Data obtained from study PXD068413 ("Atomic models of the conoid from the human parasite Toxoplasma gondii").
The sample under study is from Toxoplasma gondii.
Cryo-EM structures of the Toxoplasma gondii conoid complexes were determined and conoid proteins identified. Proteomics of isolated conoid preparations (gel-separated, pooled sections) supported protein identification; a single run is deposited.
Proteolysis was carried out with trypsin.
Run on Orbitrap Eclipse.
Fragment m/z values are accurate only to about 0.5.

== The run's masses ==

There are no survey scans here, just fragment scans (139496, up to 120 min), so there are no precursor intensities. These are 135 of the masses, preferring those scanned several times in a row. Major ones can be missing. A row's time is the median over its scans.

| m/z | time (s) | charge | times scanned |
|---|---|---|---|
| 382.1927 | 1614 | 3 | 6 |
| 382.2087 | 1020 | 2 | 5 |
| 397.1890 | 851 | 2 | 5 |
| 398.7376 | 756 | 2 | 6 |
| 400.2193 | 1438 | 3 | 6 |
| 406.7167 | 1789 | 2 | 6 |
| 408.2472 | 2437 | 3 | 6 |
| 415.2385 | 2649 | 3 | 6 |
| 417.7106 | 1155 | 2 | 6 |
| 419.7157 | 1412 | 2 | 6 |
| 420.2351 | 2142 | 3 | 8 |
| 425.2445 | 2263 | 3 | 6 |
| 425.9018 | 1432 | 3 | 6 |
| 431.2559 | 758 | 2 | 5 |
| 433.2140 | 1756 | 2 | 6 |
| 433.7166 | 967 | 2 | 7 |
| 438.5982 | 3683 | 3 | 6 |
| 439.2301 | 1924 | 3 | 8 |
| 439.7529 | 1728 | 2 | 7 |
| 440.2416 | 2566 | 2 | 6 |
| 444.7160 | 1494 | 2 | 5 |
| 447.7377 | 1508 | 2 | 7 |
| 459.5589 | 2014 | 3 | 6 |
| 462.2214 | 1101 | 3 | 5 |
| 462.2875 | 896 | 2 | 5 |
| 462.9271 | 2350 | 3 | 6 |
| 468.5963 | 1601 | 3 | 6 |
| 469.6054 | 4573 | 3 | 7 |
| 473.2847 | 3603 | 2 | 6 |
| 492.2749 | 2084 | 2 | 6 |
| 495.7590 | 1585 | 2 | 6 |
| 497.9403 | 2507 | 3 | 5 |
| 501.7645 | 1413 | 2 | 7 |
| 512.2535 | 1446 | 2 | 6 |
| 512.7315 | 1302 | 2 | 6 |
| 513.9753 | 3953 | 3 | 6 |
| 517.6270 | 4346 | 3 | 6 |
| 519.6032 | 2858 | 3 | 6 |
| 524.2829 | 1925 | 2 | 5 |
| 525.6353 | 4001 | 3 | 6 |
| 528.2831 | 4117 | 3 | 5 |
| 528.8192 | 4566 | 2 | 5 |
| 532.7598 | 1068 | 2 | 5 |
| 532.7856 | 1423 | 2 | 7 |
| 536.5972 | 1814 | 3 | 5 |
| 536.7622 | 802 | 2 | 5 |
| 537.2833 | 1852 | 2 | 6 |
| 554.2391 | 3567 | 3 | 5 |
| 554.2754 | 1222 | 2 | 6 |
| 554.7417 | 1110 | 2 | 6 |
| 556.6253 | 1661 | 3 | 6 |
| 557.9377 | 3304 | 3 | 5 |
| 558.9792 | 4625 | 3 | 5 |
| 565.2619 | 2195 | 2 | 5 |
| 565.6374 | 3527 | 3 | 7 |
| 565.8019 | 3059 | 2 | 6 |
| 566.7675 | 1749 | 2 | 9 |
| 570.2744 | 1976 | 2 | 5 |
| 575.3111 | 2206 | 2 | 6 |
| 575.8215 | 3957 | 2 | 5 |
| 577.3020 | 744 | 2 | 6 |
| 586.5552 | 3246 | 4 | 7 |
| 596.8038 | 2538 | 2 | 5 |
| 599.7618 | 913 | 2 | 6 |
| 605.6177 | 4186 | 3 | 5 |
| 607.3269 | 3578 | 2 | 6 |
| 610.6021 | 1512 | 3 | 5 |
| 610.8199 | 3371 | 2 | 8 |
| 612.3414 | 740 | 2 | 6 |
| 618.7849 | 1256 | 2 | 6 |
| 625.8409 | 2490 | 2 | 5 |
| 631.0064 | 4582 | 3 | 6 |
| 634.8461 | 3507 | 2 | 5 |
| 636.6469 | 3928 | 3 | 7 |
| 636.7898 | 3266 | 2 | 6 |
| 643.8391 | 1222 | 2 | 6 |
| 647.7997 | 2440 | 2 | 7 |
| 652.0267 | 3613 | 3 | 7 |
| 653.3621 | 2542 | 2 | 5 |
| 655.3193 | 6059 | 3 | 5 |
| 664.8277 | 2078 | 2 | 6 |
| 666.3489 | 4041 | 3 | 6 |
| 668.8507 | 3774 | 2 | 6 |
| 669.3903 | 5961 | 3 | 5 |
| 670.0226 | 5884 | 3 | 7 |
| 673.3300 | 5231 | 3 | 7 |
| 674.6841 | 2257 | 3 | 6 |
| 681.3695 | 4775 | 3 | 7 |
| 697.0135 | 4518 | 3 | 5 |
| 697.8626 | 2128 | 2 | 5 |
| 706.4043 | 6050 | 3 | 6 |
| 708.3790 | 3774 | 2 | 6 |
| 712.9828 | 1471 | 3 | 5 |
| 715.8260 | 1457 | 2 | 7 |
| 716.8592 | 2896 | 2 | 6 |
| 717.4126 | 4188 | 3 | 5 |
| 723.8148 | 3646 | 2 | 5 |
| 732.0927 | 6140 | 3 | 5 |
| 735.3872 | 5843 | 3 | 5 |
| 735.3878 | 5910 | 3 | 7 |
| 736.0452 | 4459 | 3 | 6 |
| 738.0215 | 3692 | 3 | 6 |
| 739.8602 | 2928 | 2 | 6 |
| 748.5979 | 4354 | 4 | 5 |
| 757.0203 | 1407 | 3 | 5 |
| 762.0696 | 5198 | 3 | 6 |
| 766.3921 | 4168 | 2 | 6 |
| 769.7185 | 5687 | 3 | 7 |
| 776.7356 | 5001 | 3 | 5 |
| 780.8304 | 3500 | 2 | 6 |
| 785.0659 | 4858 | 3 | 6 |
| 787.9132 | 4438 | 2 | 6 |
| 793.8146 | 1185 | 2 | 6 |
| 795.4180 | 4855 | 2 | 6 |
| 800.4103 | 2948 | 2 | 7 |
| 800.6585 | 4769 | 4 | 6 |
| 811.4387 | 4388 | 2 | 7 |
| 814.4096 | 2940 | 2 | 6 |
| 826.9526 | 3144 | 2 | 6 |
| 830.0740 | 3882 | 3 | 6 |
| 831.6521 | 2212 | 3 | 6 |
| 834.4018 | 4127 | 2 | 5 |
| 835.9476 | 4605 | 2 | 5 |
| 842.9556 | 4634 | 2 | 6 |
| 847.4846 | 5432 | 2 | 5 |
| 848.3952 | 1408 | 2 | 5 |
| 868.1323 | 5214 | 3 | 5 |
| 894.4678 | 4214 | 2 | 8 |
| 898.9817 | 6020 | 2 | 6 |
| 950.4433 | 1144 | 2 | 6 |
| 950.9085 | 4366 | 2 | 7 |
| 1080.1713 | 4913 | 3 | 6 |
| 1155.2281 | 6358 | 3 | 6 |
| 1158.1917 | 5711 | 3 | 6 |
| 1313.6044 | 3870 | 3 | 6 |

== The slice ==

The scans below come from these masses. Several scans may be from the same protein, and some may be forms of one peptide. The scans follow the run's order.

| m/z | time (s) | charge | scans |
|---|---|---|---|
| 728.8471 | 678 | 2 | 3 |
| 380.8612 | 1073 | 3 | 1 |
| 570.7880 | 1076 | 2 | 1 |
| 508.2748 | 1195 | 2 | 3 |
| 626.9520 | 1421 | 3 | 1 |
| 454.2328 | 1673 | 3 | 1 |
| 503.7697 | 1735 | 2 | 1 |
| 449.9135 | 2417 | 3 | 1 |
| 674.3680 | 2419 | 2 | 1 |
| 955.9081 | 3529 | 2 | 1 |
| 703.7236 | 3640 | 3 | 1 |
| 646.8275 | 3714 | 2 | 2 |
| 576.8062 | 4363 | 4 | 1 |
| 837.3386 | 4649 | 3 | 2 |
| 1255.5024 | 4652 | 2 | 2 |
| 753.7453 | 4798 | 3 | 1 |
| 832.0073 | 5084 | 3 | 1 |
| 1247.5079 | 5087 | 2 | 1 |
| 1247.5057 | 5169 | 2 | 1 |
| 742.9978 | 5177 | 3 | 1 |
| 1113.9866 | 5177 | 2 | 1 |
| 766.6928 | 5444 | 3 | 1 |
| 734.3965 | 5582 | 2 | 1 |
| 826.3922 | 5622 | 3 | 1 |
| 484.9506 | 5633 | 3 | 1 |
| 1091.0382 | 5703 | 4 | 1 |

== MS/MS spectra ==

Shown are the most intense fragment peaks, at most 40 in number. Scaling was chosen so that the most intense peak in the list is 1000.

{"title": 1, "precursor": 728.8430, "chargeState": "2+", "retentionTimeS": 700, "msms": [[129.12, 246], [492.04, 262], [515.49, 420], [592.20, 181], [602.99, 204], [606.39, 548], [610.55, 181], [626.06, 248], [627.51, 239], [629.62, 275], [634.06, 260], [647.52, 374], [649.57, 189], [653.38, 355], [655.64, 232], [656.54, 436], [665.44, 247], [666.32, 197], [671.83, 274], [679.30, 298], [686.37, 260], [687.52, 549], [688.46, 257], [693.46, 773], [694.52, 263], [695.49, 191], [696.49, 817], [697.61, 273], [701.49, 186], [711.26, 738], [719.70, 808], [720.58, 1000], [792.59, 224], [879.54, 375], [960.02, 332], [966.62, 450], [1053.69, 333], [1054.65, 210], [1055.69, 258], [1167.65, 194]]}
Peak assignments:
- 606.39: y6
- 693.46: y7
- 792.59: y8
- 879.54: y9
- 966.62: y10
- 1053.69: y11
- 1167.65: y12
- 665.44: b7
- 129.12: y1-H2O
- 626.06: y13-H2O++
- 719.70: prec-H2O++
- 694.52: y7 13C
- 1054.65: y11 13C
Peptide candidates:
1. TSTNSSSVSPSTSSK 0.99
From: DNA double-strand break repair rad50 ATPase (TGME49_235398, S8ETI9)

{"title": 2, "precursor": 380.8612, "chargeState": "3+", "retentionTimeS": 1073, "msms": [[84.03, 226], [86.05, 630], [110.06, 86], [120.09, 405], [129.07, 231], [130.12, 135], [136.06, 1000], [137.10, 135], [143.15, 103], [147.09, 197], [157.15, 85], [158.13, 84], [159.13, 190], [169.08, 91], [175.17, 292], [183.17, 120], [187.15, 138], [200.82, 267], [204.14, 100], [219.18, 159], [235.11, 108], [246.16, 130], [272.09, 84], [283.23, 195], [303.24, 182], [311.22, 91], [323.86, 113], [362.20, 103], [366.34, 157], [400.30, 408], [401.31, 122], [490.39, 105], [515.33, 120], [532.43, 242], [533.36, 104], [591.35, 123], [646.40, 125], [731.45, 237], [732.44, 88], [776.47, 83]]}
Peak assignments:
- 175.17: y1
- 303.24: y2
- 400.30: y3
- 200.82: y3++
- 515.33: y4
- 731.45: y6
- 366.34: y6++
- 311.22: b2
- 157.15: y1-H2O
- 362.20: b6-H2O++
- 283.23: a2
- 120.09: immonium F
- 136.06: immonium Y
- 401.31: y3 13C
- 732.44: y6 13C
Peptide candidates:
1. YFVSEDPKR 0.99
From: Uncharacterized protein (TGME49_297460, S8GJX1)

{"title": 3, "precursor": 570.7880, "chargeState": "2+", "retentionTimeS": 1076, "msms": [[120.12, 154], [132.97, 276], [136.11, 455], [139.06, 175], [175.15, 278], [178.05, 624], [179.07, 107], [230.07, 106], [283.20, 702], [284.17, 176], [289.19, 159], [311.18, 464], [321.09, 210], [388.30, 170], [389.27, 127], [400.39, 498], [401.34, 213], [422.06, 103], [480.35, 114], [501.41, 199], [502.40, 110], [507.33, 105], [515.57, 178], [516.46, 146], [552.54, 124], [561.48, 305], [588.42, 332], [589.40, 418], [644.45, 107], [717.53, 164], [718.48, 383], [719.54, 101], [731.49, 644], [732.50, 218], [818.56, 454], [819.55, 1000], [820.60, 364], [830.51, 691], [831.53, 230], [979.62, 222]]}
The same neutral mass as scan 2, in a different charge state and at about the same time. The peaks in common include scan 2's b2, y1, y3 and y6.
Peak assignments:
- 175.15: y1
- 400.39: y3
- 644.45: y5
- 731.49: y6
- 830.51: y7
- 311.18: b2
- 283.20: a2
- 561.48: prec-H2O++
- 120.12: immonium F
- 732.50: y6 13C
- 831.53: y7 13C
Peptide candidates:
1. YFVSEDPKR 0.99
From: Uncharacterized protein (TGME49_297460, S8GJX1)

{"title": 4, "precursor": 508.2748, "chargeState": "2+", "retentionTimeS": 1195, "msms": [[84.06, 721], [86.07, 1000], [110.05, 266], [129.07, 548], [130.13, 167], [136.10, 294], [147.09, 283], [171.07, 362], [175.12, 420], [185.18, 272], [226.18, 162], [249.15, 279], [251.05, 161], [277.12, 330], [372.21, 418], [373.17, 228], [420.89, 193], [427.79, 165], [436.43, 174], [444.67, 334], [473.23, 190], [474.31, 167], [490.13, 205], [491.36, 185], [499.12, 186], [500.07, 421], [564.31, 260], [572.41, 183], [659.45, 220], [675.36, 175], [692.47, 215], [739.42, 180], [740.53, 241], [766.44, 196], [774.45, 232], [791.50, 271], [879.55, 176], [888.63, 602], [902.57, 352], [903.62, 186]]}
Peak assignments:
- 147.09: y1
- 372.21: y4
- 473.23: y5
- 572.41: y6
- 659.45: y7
- 774.45: y8
- 902.57: y10
- 171.07: b2
- 129.07: y1-H2O
- 499.12: prec-H2O++
- 903.62: y10 13C
Peptide candidates:
1. LGADSVTPAGK 0.99
From: CRAL/TRIO domain-containing protein (TGME49_228760, S8GFY0)

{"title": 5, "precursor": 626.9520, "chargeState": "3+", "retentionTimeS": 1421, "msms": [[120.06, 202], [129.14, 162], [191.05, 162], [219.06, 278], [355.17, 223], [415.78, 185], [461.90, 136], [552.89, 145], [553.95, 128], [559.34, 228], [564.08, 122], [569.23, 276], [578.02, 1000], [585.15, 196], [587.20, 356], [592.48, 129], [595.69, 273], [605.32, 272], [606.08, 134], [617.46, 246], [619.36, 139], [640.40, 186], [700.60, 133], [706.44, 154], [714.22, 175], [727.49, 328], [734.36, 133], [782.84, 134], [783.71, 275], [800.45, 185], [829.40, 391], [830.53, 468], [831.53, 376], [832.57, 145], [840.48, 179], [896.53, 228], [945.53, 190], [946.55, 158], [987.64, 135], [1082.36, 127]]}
Peak assignments:
- 569.23: y5
- 640.40: y6
- 727.49: y7
- 840.48: y8
- 987.64: y9
- 830.53: y16++
- 578.02: y17+++
- 219.06: b2
- 191.05: a2
Peptide candidates:
1. M[Oxidation]ASEQGGSQFLSAGHEAR 0.90
From: Uncharacterized protein (TGME49_264980, S8EWD9)

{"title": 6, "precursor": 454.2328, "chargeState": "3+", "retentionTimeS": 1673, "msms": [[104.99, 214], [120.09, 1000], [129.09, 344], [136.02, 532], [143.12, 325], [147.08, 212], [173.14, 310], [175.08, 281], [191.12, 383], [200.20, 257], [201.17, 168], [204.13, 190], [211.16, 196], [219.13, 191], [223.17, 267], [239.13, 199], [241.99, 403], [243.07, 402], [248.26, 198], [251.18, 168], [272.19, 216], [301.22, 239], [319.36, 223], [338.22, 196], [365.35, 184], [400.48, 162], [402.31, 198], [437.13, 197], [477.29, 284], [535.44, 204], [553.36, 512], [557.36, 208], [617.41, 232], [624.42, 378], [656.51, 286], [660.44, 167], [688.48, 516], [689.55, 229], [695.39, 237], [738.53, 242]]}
Peak assignments:
- 147.08: y1
- 204.13: y2
- 319.36: y3
- 477.29: y5
- 624.42: y6
- 695.39: y7
- 239.13: b2
- 338.22: b3
- 553.36: b5
- 129.09: y1-H2O
- 301.22: y3-H2O
- 211.16: a2
- 120.09: immonium F
Peptide candidates:
1. THVSQLAFSADGK 0.99
From: Uncharacterized protein (TGME49_297460, S8GJX1)

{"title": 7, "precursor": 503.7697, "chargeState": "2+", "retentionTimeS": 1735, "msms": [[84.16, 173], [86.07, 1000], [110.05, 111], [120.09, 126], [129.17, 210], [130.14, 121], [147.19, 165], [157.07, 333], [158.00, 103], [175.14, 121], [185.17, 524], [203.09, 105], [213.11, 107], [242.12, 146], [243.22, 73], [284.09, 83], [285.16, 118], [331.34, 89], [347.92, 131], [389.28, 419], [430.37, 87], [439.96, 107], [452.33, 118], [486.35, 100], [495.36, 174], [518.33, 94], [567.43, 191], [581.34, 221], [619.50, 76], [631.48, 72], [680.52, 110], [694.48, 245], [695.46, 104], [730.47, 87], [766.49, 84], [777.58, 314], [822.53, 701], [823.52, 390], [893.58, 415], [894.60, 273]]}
Peak assignments:
- 175.14: y1
- 452.33: y3
- 581.34: y4
- 694.48: y5
- 347.92: y5++
- 822.53: y7
- 893.58: y8
- 185.17: b2
- 242.12: b3
- 157.07: a2 or y1-H2O
- 695.46: y5 13C
- 823.52: y7 13C
- 894.60: y8 13C
Peptide candidates:
1. IAGALENYR 0.95
From: Uncharacterized protein (TGME49_297460, S8GJX1)

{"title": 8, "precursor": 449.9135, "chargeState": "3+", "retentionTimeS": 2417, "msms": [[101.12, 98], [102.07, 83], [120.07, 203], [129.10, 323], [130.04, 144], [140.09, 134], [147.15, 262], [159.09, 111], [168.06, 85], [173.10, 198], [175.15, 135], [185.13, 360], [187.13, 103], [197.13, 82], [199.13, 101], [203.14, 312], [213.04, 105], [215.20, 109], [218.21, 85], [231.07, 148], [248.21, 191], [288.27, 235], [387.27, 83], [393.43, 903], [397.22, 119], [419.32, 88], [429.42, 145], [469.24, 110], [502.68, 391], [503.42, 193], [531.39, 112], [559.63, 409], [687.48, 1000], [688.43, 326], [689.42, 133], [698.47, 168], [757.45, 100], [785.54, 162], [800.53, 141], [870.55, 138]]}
Peak assignments:
- 147.15: y1
- 248.21: y2
- 800.53: y7
- 429.42: y8++
- 502.68: y9++
- 559.63: y10++
- 231.07: b2
- 129.10: y1-H2O
- 213.04: b2-H2O
- 203.14: a2
- 120.07: immonium F
Peptide candidates:
1. TELFGRPLGETK 0.99
From: Peptidase c13 family protein (TGME49_252440, A0A125YT52)

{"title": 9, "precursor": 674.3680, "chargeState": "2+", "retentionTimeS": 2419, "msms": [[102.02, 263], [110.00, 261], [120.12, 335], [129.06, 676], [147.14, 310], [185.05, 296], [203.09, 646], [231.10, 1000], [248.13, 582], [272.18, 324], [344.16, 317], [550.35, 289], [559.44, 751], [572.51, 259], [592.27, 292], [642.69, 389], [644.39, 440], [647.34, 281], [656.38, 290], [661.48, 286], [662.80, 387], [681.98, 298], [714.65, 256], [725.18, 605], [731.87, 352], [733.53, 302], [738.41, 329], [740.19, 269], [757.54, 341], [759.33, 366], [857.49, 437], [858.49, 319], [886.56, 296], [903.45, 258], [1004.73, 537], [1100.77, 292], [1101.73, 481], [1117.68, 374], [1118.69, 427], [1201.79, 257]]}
The same neutral mass as scan 8, at another charge and at about the same time. The peaks in common include scan 8's b2, y1, y2 and y10++.
Peak assignments:
- 147.14: y1
- 248.13: y2
- 644.39: y6
- 857.49: y8
- 1004.73: y9
- 1117.68: y10
- 559.44: y10++
- 231.10: b2
- 344.16: b3
- 1201.79: b11
- 129.06: y1-H2O
- 550.35: y10-H2O++
- 203.09: a2
- 886.56: a8
- 1100.77: b10 or y10-NH3
- 120.12: immonium F
Peptide candidates:
1. TELFGRPLGETK 0.99
From: Peptidase c13 family protein (TGME49_252440, A0A125YT52)

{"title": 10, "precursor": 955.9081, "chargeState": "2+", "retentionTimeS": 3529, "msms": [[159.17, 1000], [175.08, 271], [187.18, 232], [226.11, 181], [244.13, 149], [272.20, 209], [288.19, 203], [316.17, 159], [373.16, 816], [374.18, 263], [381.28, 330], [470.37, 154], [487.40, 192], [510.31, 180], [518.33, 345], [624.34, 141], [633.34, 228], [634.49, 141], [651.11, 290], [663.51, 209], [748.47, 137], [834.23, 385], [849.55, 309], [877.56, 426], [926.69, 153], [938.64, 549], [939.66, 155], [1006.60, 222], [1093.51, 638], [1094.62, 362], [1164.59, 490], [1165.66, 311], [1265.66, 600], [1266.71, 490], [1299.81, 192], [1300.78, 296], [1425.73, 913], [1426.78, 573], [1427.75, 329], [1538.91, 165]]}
Peak assignments:
- 175.08: y1
- 288.19: y2
- 518.33: y4
- 633.34: y5
- 748.47: y6
- 877.56: y7
- 1006.60: y8
- 1093.51: y9
- 1164.59: y10
- 1265.66: y11
- 1425.73: y12
- 1538.91: y13
- 187.18: b2
- 373.16: b3
- 624.34: y11-H2O++
- 374.18: b3 13C
- 1094.62: y9 13C
- 1165.66: y10 13C
- 1266.71: y11 13C
- 1426.78: y12 13C
Peptide candidates:
1. GEWIC[Carbamidomethyl]TASEEDDTEIR 0.99
From: Uncharacterized protein (TGME49_297460, S8GJX1)

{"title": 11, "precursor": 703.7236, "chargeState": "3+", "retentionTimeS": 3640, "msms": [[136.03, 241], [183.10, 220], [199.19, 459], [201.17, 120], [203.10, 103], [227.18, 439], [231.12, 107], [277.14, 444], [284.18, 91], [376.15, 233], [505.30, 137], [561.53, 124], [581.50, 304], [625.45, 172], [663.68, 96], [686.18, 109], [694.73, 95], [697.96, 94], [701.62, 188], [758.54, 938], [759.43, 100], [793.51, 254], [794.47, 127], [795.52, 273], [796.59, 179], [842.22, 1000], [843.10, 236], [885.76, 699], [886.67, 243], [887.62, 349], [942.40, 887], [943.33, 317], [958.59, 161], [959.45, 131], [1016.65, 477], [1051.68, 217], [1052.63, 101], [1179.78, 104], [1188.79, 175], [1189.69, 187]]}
Peak assignments:
- 701.62: y14++
- 793.51: y16++
- 842.22: y17++
- 885.76: y18++
- 942.40: y19++
- 227.18: b2
- 795.52: b8
- 201.17: y2-NH3
- 199.19: a2
- 697.96: prec-H2O+++
- 796.59: b8 13C
Peptide candidates:
1. LLLSPALSASGRPAVAEEEAK 0.90
From: Uncharacterized protein (TGME49_297460, S8GJX1)

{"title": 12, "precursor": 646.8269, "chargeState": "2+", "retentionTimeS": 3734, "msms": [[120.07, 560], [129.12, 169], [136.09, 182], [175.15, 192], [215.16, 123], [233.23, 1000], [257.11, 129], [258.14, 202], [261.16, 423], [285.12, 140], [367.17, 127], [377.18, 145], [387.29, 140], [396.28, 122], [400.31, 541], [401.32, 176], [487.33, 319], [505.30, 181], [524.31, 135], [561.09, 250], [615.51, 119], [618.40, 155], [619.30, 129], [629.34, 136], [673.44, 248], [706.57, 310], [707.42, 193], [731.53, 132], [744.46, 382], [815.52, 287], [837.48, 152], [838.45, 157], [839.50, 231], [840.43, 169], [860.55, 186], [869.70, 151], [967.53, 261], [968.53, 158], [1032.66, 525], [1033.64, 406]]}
Peak assignments:
- 400.31: y4
- 487.33: y5
- 673.44: y6
- 744.46: y7
- 815.52: y8
- 1032.66: y10
- 261.16: b2
- 129.12: y1-H2O
- 233.23: a2
- 401.32: y4 13C
- 1033.64: y10 13C
Peptide candidates:
1. FLGC[Carbamidomethyl]AAWSPGVK 0.99
From: Uncharacterized protein (TGME49_297460, S8GJX1)

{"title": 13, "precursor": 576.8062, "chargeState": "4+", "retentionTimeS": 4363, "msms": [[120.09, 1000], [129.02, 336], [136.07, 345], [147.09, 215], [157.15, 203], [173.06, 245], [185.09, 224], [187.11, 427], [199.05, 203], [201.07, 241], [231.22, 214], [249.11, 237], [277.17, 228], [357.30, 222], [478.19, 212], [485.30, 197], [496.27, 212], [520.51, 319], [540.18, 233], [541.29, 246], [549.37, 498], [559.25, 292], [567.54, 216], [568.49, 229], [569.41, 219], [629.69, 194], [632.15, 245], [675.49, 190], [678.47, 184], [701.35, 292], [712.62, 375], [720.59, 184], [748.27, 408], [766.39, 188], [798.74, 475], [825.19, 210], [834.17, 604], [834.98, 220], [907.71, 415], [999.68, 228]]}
Peak assignments:
- 147.09: y1
- 357.30: y3
- 520.51: y4
- 999.68: y9
- 712.62: y13++
- 748.27: y14++
- 798.74: y15++
- 834.17: y16++
- 907.71: y17++
- 825.19: y16-H2O++
- 187.11: a2
- 120.09: immonium F
- 136.07: immonium Y
Peptide candidates:
1. LTEFFATASSLHATHGLYPIK 0.99
From: Peptidase c13 family protein (TGME49_252440, A0A125YT52)

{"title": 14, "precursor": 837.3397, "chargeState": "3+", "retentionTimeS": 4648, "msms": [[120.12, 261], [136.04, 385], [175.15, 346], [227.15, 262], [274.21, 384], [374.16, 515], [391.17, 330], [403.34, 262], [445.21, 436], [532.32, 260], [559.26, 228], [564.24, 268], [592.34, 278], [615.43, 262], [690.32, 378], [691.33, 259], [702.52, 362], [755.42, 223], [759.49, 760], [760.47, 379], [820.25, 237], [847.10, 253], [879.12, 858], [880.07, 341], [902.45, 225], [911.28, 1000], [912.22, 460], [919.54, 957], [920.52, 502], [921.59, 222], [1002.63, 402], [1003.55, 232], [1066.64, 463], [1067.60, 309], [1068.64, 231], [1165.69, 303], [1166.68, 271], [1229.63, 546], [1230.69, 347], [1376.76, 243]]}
Peak assignments:
- 175.15: y1
- 274.21: y2
- 403.34: y3
- 532.32: y4
- 702.52: y6
- 759.49: y7
- 919.54: y8
- 1066.64: y9
- 1229.63: y10
- 615.43: y10++
- 1376.76: y11
- 911.28: y15++
- 690.32: b6
- 559.26: b5-H2O
- 120.12: immonium F
- 136.04: immonium Y
- 760.47: y7 13C
- 920.52: y8 13C
- 1067.60: y9 13C
- 1230.69: y10 13C
Peptide candidates:
1. GEC[Carbamidomethyl]DDLPEM[Oxidation]AFYM[Oxidation]C[Carbamidomethyl]GGLEEVR 0.99
From: ATP synthase subunit beta (ATPB, A0A125YYY5)

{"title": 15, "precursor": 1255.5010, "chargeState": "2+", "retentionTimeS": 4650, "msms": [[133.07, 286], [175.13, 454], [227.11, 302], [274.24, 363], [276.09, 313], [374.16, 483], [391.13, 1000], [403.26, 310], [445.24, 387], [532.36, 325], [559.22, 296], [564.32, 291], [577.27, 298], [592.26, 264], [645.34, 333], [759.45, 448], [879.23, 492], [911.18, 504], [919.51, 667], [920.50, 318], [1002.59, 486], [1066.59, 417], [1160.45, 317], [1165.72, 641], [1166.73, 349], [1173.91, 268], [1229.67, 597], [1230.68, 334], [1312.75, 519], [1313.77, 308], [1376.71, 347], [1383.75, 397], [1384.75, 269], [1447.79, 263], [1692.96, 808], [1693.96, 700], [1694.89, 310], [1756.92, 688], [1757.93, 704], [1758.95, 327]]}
Same neutral mass as scan 14, in a different charge state and at about the same time. The peaks in common include that scan's y3, y4, y7, y8, y9, y10, y11 and y15++.
Peak assignments:
- 175.13: y1
- 274.24: y2
- 403.26: y3
- 532.36: y4
- 645.34: y5
- 759.45: y7
- 919.51: y8
- 1066.59: y9
- 1229.67: y10
- 1376.71: y11
- 1447.79: y12
- 911.18: y15++
- 577.27: b5
- 559.22: b5-H2O
- 920.50: y8 13C
- 1230.68: y10 13C
Peptide candidates:
1. GEC[Carbamidomethyl]DDLPEM[Oxidation]AFYM[Oxidation]C[Carbamidomethyl]GGLEEVR 0.99
From: ATP synthase subunit beta (ATPB, A0A125YYY5)

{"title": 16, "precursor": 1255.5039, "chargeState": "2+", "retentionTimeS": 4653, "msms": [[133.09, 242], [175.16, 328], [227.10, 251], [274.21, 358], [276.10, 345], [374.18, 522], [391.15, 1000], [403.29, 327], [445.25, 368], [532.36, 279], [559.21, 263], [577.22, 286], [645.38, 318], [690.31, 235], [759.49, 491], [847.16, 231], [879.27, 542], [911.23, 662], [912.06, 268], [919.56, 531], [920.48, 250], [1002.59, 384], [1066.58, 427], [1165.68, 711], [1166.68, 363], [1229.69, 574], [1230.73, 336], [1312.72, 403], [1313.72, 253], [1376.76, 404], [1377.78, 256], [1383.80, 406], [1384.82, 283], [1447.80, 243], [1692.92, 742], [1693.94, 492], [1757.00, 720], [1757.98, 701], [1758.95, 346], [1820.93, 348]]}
The same neutral mass as scan 14, at another charge and at about the same time. The peaks in common include that scan's y3, y4, y7, y8, y9, y10, y11 and y15++.
Peak assignments:
- 175.16: y1
- 274.21: y2
- 403.29: y3
- 532.36: y4
- 645.38: y5
- 759.49: y7
- 919.56: y8
- 1066.58: y9
- 1229.69: y10
- 1376.76: y11
- 1447.80: y12
- 1820.93: y15
- 911.23: y15++
- 577.22: b5
- 690.31: b6
- 559.21: b5-H2O
- 920.48: y8 13C
- 1230.73: y10 13C
- 1377.78: y11 13C
Peptide candidates:
1. GEC[Carbamidomethyl]DDLPEM[Oxidation]AFYM[Oxidation]C[Carbamidomethyl]GGLEEVR 0.99
From: ATP synthase subunit beta (ATPB, A0A125YYY5)

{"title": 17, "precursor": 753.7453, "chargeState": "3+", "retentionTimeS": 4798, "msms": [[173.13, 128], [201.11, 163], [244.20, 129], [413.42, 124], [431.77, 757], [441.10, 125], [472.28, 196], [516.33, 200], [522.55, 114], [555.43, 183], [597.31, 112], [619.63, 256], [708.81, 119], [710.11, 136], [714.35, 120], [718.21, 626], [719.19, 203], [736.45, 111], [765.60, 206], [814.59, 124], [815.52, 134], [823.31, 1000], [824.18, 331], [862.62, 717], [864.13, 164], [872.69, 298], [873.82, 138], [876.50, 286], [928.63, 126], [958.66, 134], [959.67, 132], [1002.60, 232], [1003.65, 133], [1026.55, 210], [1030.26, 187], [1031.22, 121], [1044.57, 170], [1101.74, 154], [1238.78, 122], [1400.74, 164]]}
Peak assignments:
- 472.28: y4
- 1002.60: y9
- 1101.74: y10
- 1238.78: y11
- 718.21: y13++
- 823.31: y15++
- 872.69: y16++
- 1030.26: y19++
- 201.11: b2
- 516.33: b5
- 244.20: y2-H2O
- 765.60: y14-H2O++
- 597.31: b6-H2O
- 173.13: a2
- 1003.65: y9 13C
Peptide candidates:
1. LSGEEVPLPVHVAC[Carbamidomethyl]TVVPLSR 0.90
From: Uncharacterized protein (TGME49_264980, S8EWD9)

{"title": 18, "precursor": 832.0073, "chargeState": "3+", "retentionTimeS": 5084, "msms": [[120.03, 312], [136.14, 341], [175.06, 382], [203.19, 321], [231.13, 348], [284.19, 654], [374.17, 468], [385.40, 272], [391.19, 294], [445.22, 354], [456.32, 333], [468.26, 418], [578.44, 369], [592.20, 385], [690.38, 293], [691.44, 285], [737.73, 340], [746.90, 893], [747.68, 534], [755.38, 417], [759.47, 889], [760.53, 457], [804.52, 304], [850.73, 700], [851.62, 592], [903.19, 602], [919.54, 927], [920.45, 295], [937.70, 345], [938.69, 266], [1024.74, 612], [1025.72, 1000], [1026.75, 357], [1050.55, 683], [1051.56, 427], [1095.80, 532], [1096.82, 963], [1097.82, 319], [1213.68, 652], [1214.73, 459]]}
Against scan 15, the neutral mass is about 15.99 Da lighter. Shared peaks include that scan's y1, y7 and y8. Shifted by that mass, divided by the ion's charge: scan 15's y9 to 1050.55, y10 to 1213.68, y15++ to 903.19.
Peak assignments:
- 175.06: y1
- 759.47: y7
- 919.54: y8
- 1050.55: y9
- 1213.68: y10
- 903.19: y15++
- 690.38: b6
- 385.40: y3-H2O or b7-H2O++
- 120.03: immonium F
- 136.14: immonium Y
- 760.53: y7 13C
- 920.45: y8 13C
- 1051.56: y9 13C
- 1214.73: y10 13C
Peptide candidates:
1. GEC[Carbamidomethyl]DDLPEM[Oxidation]AFYMC[Carbamidomethyl]GGLEEVR 0.90
From: ATP synthase subunit beta (ATPB, A0A125YYY5)

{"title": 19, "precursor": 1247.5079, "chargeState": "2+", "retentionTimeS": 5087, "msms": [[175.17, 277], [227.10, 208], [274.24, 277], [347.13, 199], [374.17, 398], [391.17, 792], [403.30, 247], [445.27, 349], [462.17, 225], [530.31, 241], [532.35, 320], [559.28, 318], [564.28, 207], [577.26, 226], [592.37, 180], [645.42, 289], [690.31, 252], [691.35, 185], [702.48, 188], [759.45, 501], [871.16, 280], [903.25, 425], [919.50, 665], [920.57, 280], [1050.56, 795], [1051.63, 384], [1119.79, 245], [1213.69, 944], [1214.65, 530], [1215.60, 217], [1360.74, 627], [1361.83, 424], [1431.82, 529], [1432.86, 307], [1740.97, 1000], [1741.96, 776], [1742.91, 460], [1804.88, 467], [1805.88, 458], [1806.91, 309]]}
Same neutral mass as scan 18, at another charge and at about the same time. The peaks in common include that scan's b6, y1, y7, y8, y9, y10 and y15++.
Peak assignments:
- 175.17: y1
- 274.24: y2
- 403.30: y3
- 532.35: y4
- 645.42: y5
- 702.48: y6
- 759.45: y7
- 919.50: y8
- 1050.56: y9
- 1213.69: y10
- 1360.74: y11
- 1431.82: y12
- 1804.88: y15
- 903.25: y15++
- 347.13: b3
- 462.17: b4
- 577.26: b5
- 690.31: b6
- 559.28: b5-H2O
- 920.57: y8 13C
- 1051.63: y9 13C
- 1214.65: y10 13C
- 1361.83: y11 13C
- 1432.86: y12 13C
- 1805.88: y15 13C
Peptide candidates:
1. GEC[Carbamidomethyl]DDLPEM[Oxidation]AFYMC[Carbamidomethyl]GGLEEVR 0.99
From: ATP synthase subunit beta (ATPB, A0A125YYY5)

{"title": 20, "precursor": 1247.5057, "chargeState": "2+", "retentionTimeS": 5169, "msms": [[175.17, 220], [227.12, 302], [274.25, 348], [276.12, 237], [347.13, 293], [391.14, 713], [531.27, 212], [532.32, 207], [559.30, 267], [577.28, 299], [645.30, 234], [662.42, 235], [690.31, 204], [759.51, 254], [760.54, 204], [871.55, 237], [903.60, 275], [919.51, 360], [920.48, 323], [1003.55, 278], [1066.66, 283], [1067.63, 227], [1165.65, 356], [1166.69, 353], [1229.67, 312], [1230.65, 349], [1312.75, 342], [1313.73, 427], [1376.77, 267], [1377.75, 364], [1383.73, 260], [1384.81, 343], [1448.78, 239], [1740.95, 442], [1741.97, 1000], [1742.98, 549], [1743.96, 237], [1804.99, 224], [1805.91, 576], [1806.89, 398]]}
Same neutral mass as scan 18, in a different charge state. A modification may sit on another residue here, which would move the fragments between the two sites. Shared peaks include that scan's b6, y1, y7 and y8.
Peak assignments:
- 175.17: y1
- 274.25: y2
- 645.30: y5
- 759.51: y7
- 919.51: y8
- 1066.66: y9
- 1229.67: y10
- 1376.77: y11
- 1804.99: y15
- 347.13: b3
- 577.28: b5
- 690.31: b6
- 559.30: b5-H2O
- 662.42: a6
- 1067.63: y9 13C
Peptide candidates:
1. GEC[Carbamidomethyl]DDLPEMAFYM[Oxidation]C[Carbamidomethyl]GGLEEVR 0.98
From: ATP synthase subunit beta (ATPB, A0A125YYY5)

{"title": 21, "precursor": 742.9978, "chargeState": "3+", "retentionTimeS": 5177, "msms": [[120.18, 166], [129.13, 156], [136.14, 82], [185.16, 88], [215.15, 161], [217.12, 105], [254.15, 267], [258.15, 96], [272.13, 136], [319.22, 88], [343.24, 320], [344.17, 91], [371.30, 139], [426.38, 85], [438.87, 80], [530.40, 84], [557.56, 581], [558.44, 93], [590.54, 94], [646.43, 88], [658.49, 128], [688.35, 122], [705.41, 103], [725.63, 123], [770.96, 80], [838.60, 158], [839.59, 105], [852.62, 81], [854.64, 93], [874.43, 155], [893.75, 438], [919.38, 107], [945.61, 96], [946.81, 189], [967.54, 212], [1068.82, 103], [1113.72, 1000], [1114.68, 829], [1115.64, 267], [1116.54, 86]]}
Peak assignments:
- 319.22: y3
- 705.41: y7
- 852.62: y8
- 967.54: y9
- 217.12: b2
- 1113.72: b11
- 557.56: b11++
- 120.18: immonium F
- 1114.68: b11 13C
Peptide candidates:
1. TDASPTDPSQLFDFDGVDGSR 0.90
From: Uncharacterized protein (TGME49_264980, S8EWD9)

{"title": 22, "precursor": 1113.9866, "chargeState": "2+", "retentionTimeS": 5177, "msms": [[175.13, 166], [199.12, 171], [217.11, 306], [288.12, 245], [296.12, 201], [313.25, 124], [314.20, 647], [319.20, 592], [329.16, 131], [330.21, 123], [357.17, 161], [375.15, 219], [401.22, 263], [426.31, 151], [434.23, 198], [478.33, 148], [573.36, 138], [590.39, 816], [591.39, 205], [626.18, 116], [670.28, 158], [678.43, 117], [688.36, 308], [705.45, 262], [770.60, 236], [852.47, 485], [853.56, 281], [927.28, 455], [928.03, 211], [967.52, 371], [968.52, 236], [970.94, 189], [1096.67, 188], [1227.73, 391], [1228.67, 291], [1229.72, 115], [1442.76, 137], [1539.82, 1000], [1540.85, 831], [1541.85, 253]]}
Same neutral mass as scan 21, in a different charge state and at about the same time. The peaks in common include scan 21's b2, y3, y7, y8 and y9.
Peak assignments:
- 175.13: y1
- 319.20: y3
- 434.23: y4
- 590.39: y6
- 705.45: y7
- 852.47: y8
- 967.52: y9
- 1227.73: y11
- 678.43: y12++
- 1442.76: y13
- 1539.82: y14
- 770.60: y14++
- 927.28: y17++
- 217.11: b2
- 288.12: b3
- 375.15: b4
- 573.36: b6
- 688.36: b7
- 199.12: b2-H2O
- 357.17: b4-H2O
- 670.28: b7-H2O
- 591.39: y6 13C
- 853.56: y8 13C
- 968.52: y9 13C
- 1228.67: y11 13C
- 1540.85: y14 13C
Peptide candidates:
1. TDASPTDPSQLFDFDGVDGSR 0.90
From: Uncharacterized protein (TGME49_264980, S8EWD9)

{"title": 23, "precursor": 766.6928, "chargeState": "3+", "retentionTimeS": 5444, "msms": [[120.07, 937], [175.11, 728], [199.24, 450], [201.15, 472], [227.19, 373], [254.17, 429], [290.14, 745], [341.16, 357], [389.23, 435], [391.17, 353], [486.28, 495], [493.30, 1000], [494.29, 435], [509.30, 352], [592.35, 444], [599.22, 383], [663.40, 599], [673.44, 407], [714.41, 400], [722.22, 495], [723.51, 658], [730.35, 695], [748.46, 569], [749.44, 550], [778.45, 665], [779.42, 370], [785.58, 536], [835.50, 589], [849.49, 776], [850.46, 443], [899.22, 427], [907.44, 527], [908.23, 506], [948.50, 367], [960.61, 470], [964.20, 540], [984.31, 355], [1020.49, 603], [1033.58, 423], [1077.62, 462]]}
Peak assignments:
- 493.30: y4
- 592.35: y5
- 663.40: y6
- 778.45: y7
- 849.49: y8
- 1077.62: y10
- 391.17: b3
- 835.50: b6
- 948.50: b7
- 120.07: immonium F
- 494.29: y4 13C
- 779.42: y7 13C
- 850.46: y8 13C
Peptide candidates:
1. FQDWEEISSVDLADAVAQM[Oxidation]K 0.90
From: Peptidase c13 family protein (TGME49_252440, A0A125YT52)

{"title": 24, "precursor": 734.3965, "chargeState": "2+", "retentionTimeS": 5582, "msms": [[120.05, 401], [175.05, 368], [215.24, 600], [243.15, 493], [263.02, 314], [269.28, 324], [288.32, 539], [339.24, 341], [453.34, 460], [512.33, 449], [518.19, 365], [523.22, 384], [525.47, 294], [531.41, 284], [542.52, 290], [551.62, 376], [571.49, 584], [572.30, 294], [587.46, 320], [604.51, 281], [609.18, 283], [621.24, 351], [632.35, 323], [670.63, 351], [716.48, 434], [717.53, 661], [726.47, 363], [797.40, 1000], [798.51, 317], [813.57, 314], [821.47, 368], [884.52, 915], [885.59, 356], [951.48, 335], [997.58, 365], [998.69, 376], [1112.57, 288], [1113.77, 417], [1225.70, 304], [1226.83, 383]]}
Peak assignments:
- 175.05: y1
- 587.46: y4
- 797.40: y6
- 884.52: y7
- 997.58: y8
- 1112.57: y9
- 1225.70: y10
- 243.15: b2
- 604.51: y10-H2O++
- 453.34: b4-H2O
- 215.24: a2
- 798.51: y6 13C
- 885.59: y7 13C
Peptide candidates:
1. EILDLSPLPWER 0.99
From: DNA double-strand break repair rad50 ATPase (TGME49_235398, S8ETI9)

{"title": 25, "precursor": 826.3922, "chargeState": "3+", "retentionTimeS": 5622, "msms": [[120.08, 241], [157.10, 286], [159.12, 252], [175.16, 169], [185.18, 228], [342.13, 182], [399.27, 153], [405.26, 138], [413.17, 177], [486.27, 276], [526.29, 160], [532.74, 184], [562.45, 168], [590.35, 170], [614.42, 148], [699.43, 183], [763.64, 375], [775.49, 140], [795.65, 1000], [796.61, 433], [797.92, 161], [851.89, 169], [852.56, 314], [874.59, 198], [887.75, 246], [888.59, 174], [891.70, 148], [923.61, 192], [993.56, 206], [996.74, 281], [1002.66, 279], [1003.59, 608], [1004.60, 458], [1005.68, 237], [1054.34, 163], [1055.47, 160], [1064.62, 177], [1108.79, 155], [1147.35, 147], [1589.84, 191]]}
Peak assignments:
- 175.16: y1
- 562.45: y5
- 699.43: y6
- 993.56: y8
- 1064.62: y9
- 1589.84: y14
- 795.65: y14++
- 851.89: y15++
- 887.75: y16++
- 996.74: y18++
- 1054.34: y19++
- 1147.35: y20++
- 185.18: b2
- 486.27: b4
- 775.49: b7
- 120.08: immonium F
- 159.12: immonium W
Peptide candidates:
1. SPWDFAALPDEALAFM[Oxidation]HSTAQR 0.99
From: Uncharacterized protein (TGME49_264980, S8EWD9)

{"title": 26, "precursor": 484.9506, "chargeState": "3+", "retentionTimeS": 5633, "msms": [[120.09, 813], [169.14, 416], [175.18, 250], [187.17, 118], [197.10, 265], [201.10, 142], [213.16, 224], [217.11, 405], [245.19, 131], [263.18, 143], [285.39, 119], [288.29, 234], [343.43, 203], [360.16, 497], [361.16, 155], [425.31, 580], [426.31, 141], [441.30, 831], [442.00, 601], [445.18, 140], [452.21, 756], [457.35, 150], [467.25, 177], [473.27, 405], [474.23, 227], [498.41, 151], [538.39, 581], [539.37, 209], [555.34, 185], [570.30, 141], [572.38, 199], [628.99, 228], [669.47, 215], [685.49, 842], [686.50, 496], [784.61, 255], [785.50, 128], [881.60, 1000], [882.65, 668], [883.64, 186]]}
Peak assignments:
- 175.18: y1
- 288.29: y2
- 425.31: y3
- 213.16: y3++
- 538.39: y4
- 685.49: y5
- 343.43: y5++
- 784.61: y6
- 881.60: y7
- 555.34: y9++
- 628.99: y10++
- 452.21: y11+++
- 197.10: b2
- 572.38: b5
- 669.47: b6
- 169.14: a2
- 441.30: y7++ or b4-H2O
- 120.09: immonium F
- 426.31: y3 13C
- 539.37: y4 13C
- 686.50: y5 13C
- 785.50: y6 13C
- 882.65: y7 13C
Peptide candidates:
1. VPFDLPVFLHLR 0.99
From: Uncharacterized protein (TGME49_264980, S8EWD9)

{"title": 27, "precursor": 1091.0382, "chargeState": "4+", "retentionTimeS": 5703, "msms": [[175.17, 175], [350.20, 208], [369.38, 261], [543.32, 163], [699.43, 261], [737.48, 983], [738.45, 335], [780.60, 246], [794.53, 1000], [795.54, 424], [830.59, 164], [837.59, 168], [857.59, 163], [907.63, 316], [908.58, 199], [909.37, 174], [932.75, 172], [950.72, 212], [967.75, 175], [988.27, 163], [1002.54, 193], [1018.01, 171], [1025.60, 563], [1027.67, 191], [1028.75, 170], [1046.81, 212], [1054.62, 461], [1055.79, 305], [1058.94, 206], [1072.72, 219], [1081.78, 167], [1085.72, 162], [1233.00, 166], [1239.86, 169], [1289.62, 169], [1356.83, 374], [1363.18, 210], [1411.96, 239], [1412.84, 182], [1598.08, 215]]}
Peak assignments: no assignments
Peptide candidates: no confident match

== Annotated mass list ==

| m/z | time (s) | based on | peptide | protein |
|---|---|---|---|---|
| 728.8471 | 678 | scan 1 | TSTNSSSVSPSTSSK | DNA double-strand break repair rad50 ATPase (S8ETI9) |
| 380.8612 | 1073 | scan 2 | YFVSEDPKR | Uncharacterized protein (S8GJX1) |
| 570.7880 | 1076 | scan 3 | YFVSEDPKR | Uncharacterized protein (S8GJX1) |
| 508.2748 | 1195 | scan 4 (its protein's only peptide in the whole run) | LGADSVTPAGK | CRAL/TRIO domain-containing protein (S8GFY0) (rests on one peptide) |
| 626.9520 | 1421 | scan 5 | M[Oxidation]ASEQGGSQFLSAGHEAR | Uncharacterized protein (S8EWD9) |
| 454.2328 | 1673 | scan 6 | THVSQLAFSADGK | Uncharacterized protein (S8GJX1) |
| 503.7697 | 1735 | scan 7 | IAGALENYR | Uncharacterized protein (S8GJX1) |
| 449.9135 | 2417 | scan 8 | TELFGRPLGETK | Peptidase c13 family protein (A0A125YT52) |
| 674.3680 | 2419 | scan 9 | TELFGRPLGETK | Peptidase c13 family protein (A0A125YT52) |
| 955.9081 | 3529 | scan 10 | GEWIC[Carbamidomethyl]TASEEDDTEIR | Uncharacterized protein (S8GJX1) |
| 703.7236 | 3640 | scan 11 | LLLSPALSASGRPAVAEEEAK | Uncharacterized protein (S8GJX1) |
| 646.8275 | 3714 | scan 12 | FLGC[Carbamidomethyl]AAWSPGVK | Uncharacterized protein (S8GJX1) |
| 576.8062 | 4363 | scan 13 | LTEFFATASSLHATHGLYPIK | Peptidase c13 family protein (A0A125YT52) |
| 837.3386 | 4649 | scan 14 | GEC[Carbamidomethyl]DDLPEM[Oxidation]AFYM[Oxidation]C[Carbamidomethyl]GGLEEVR | ATPB |
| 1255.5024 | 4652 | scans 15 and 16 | GEC[Carbamidomethyl]DDLPEM[Oxidation]AFYM[Oxidation]C[Carbamidomethyl]GGLEEVR | ATPB |
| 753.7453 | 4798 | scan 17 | LSGEEVPLPVHVAC[Carbamidomethyl]TVVPLSR | Uncharacterized protein (S8EWD9) |
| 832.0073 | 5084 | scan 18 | GEC[Carbamidomethyl]DDLPEM[Oxidation]AFYMC[Carbamidomethyl]GGLEEVR | ATPB |
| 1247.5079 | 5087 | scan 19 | GEC[Carbamidomethyl]DDLPEM[Oxidation]AFYMC[Carbamidomethyl]GGLEEVR | ATPB |
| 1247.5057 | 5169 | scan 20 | GEC[Carbamidomethyl]DDLPEMAFYM[Oxidation]C[Carbamidomethyl]GGLEEVR | ATPB |
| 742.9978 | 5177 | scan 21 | TDASPTDPSQLFDFDGVDGSR | Uncharacterized protein (S8EWD9) |
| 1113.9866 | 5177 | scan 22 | TDASPTDPSQLFDFDGVDGSR | Uncharacterized protein (S8EWD9) |
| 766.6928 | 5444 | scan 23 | FQDWEEISSVDLADAVAQM[Oxidation]K | Peptidase c13 family protein (A0A125YT52) |
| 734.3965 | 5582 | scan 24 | EILDLSPLPWER | DNA double-strand break repair rad50 ATPase (S8ETI9) |
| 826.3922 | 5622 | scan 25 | SPWDFAALPDEALAFM[Oxidation]HSTAQR | Uncharacterized protein (S8EWD9) |
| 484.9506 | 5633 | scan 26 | VPFDLPVFLHLR | Uncharacterized protein (S8EWD9) |
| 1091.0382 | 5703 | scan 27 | unknown | - |

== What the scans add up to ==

- Scans 1 and 24: 2 peptides of DNA double-strand break repair rad50 ATPase (TGME49_235398, S8ETI9). These scans cover residues 143-157 and 187-198 of its 612 residues.
- Scans 2, 3, 6, 7, 10, 11 and 12: 6 peptides of Uncharacterized protein (TGME49_297460, S8GJX1). These scans cover residues 18-38, 165-173, 214-229, 260-271, 327-335 and 365-377 of its 442 residues.
- Scans 5, 17, 21, 22, 25 and 26: 5 peptides of Uncharacterized protein (TGME49_264980, S8EWD9). These scans cover residues 230-251, 341-358, 542-562, 579-590 and 883-903 of its 1303 residues.
- Scans 8, 9, 13 and 23: 3 peptides of Peptidase c13 family protein (TGME49_252440, A0A125YT52). These scans cover residues 235-254 and 353-385 of its 604 residues.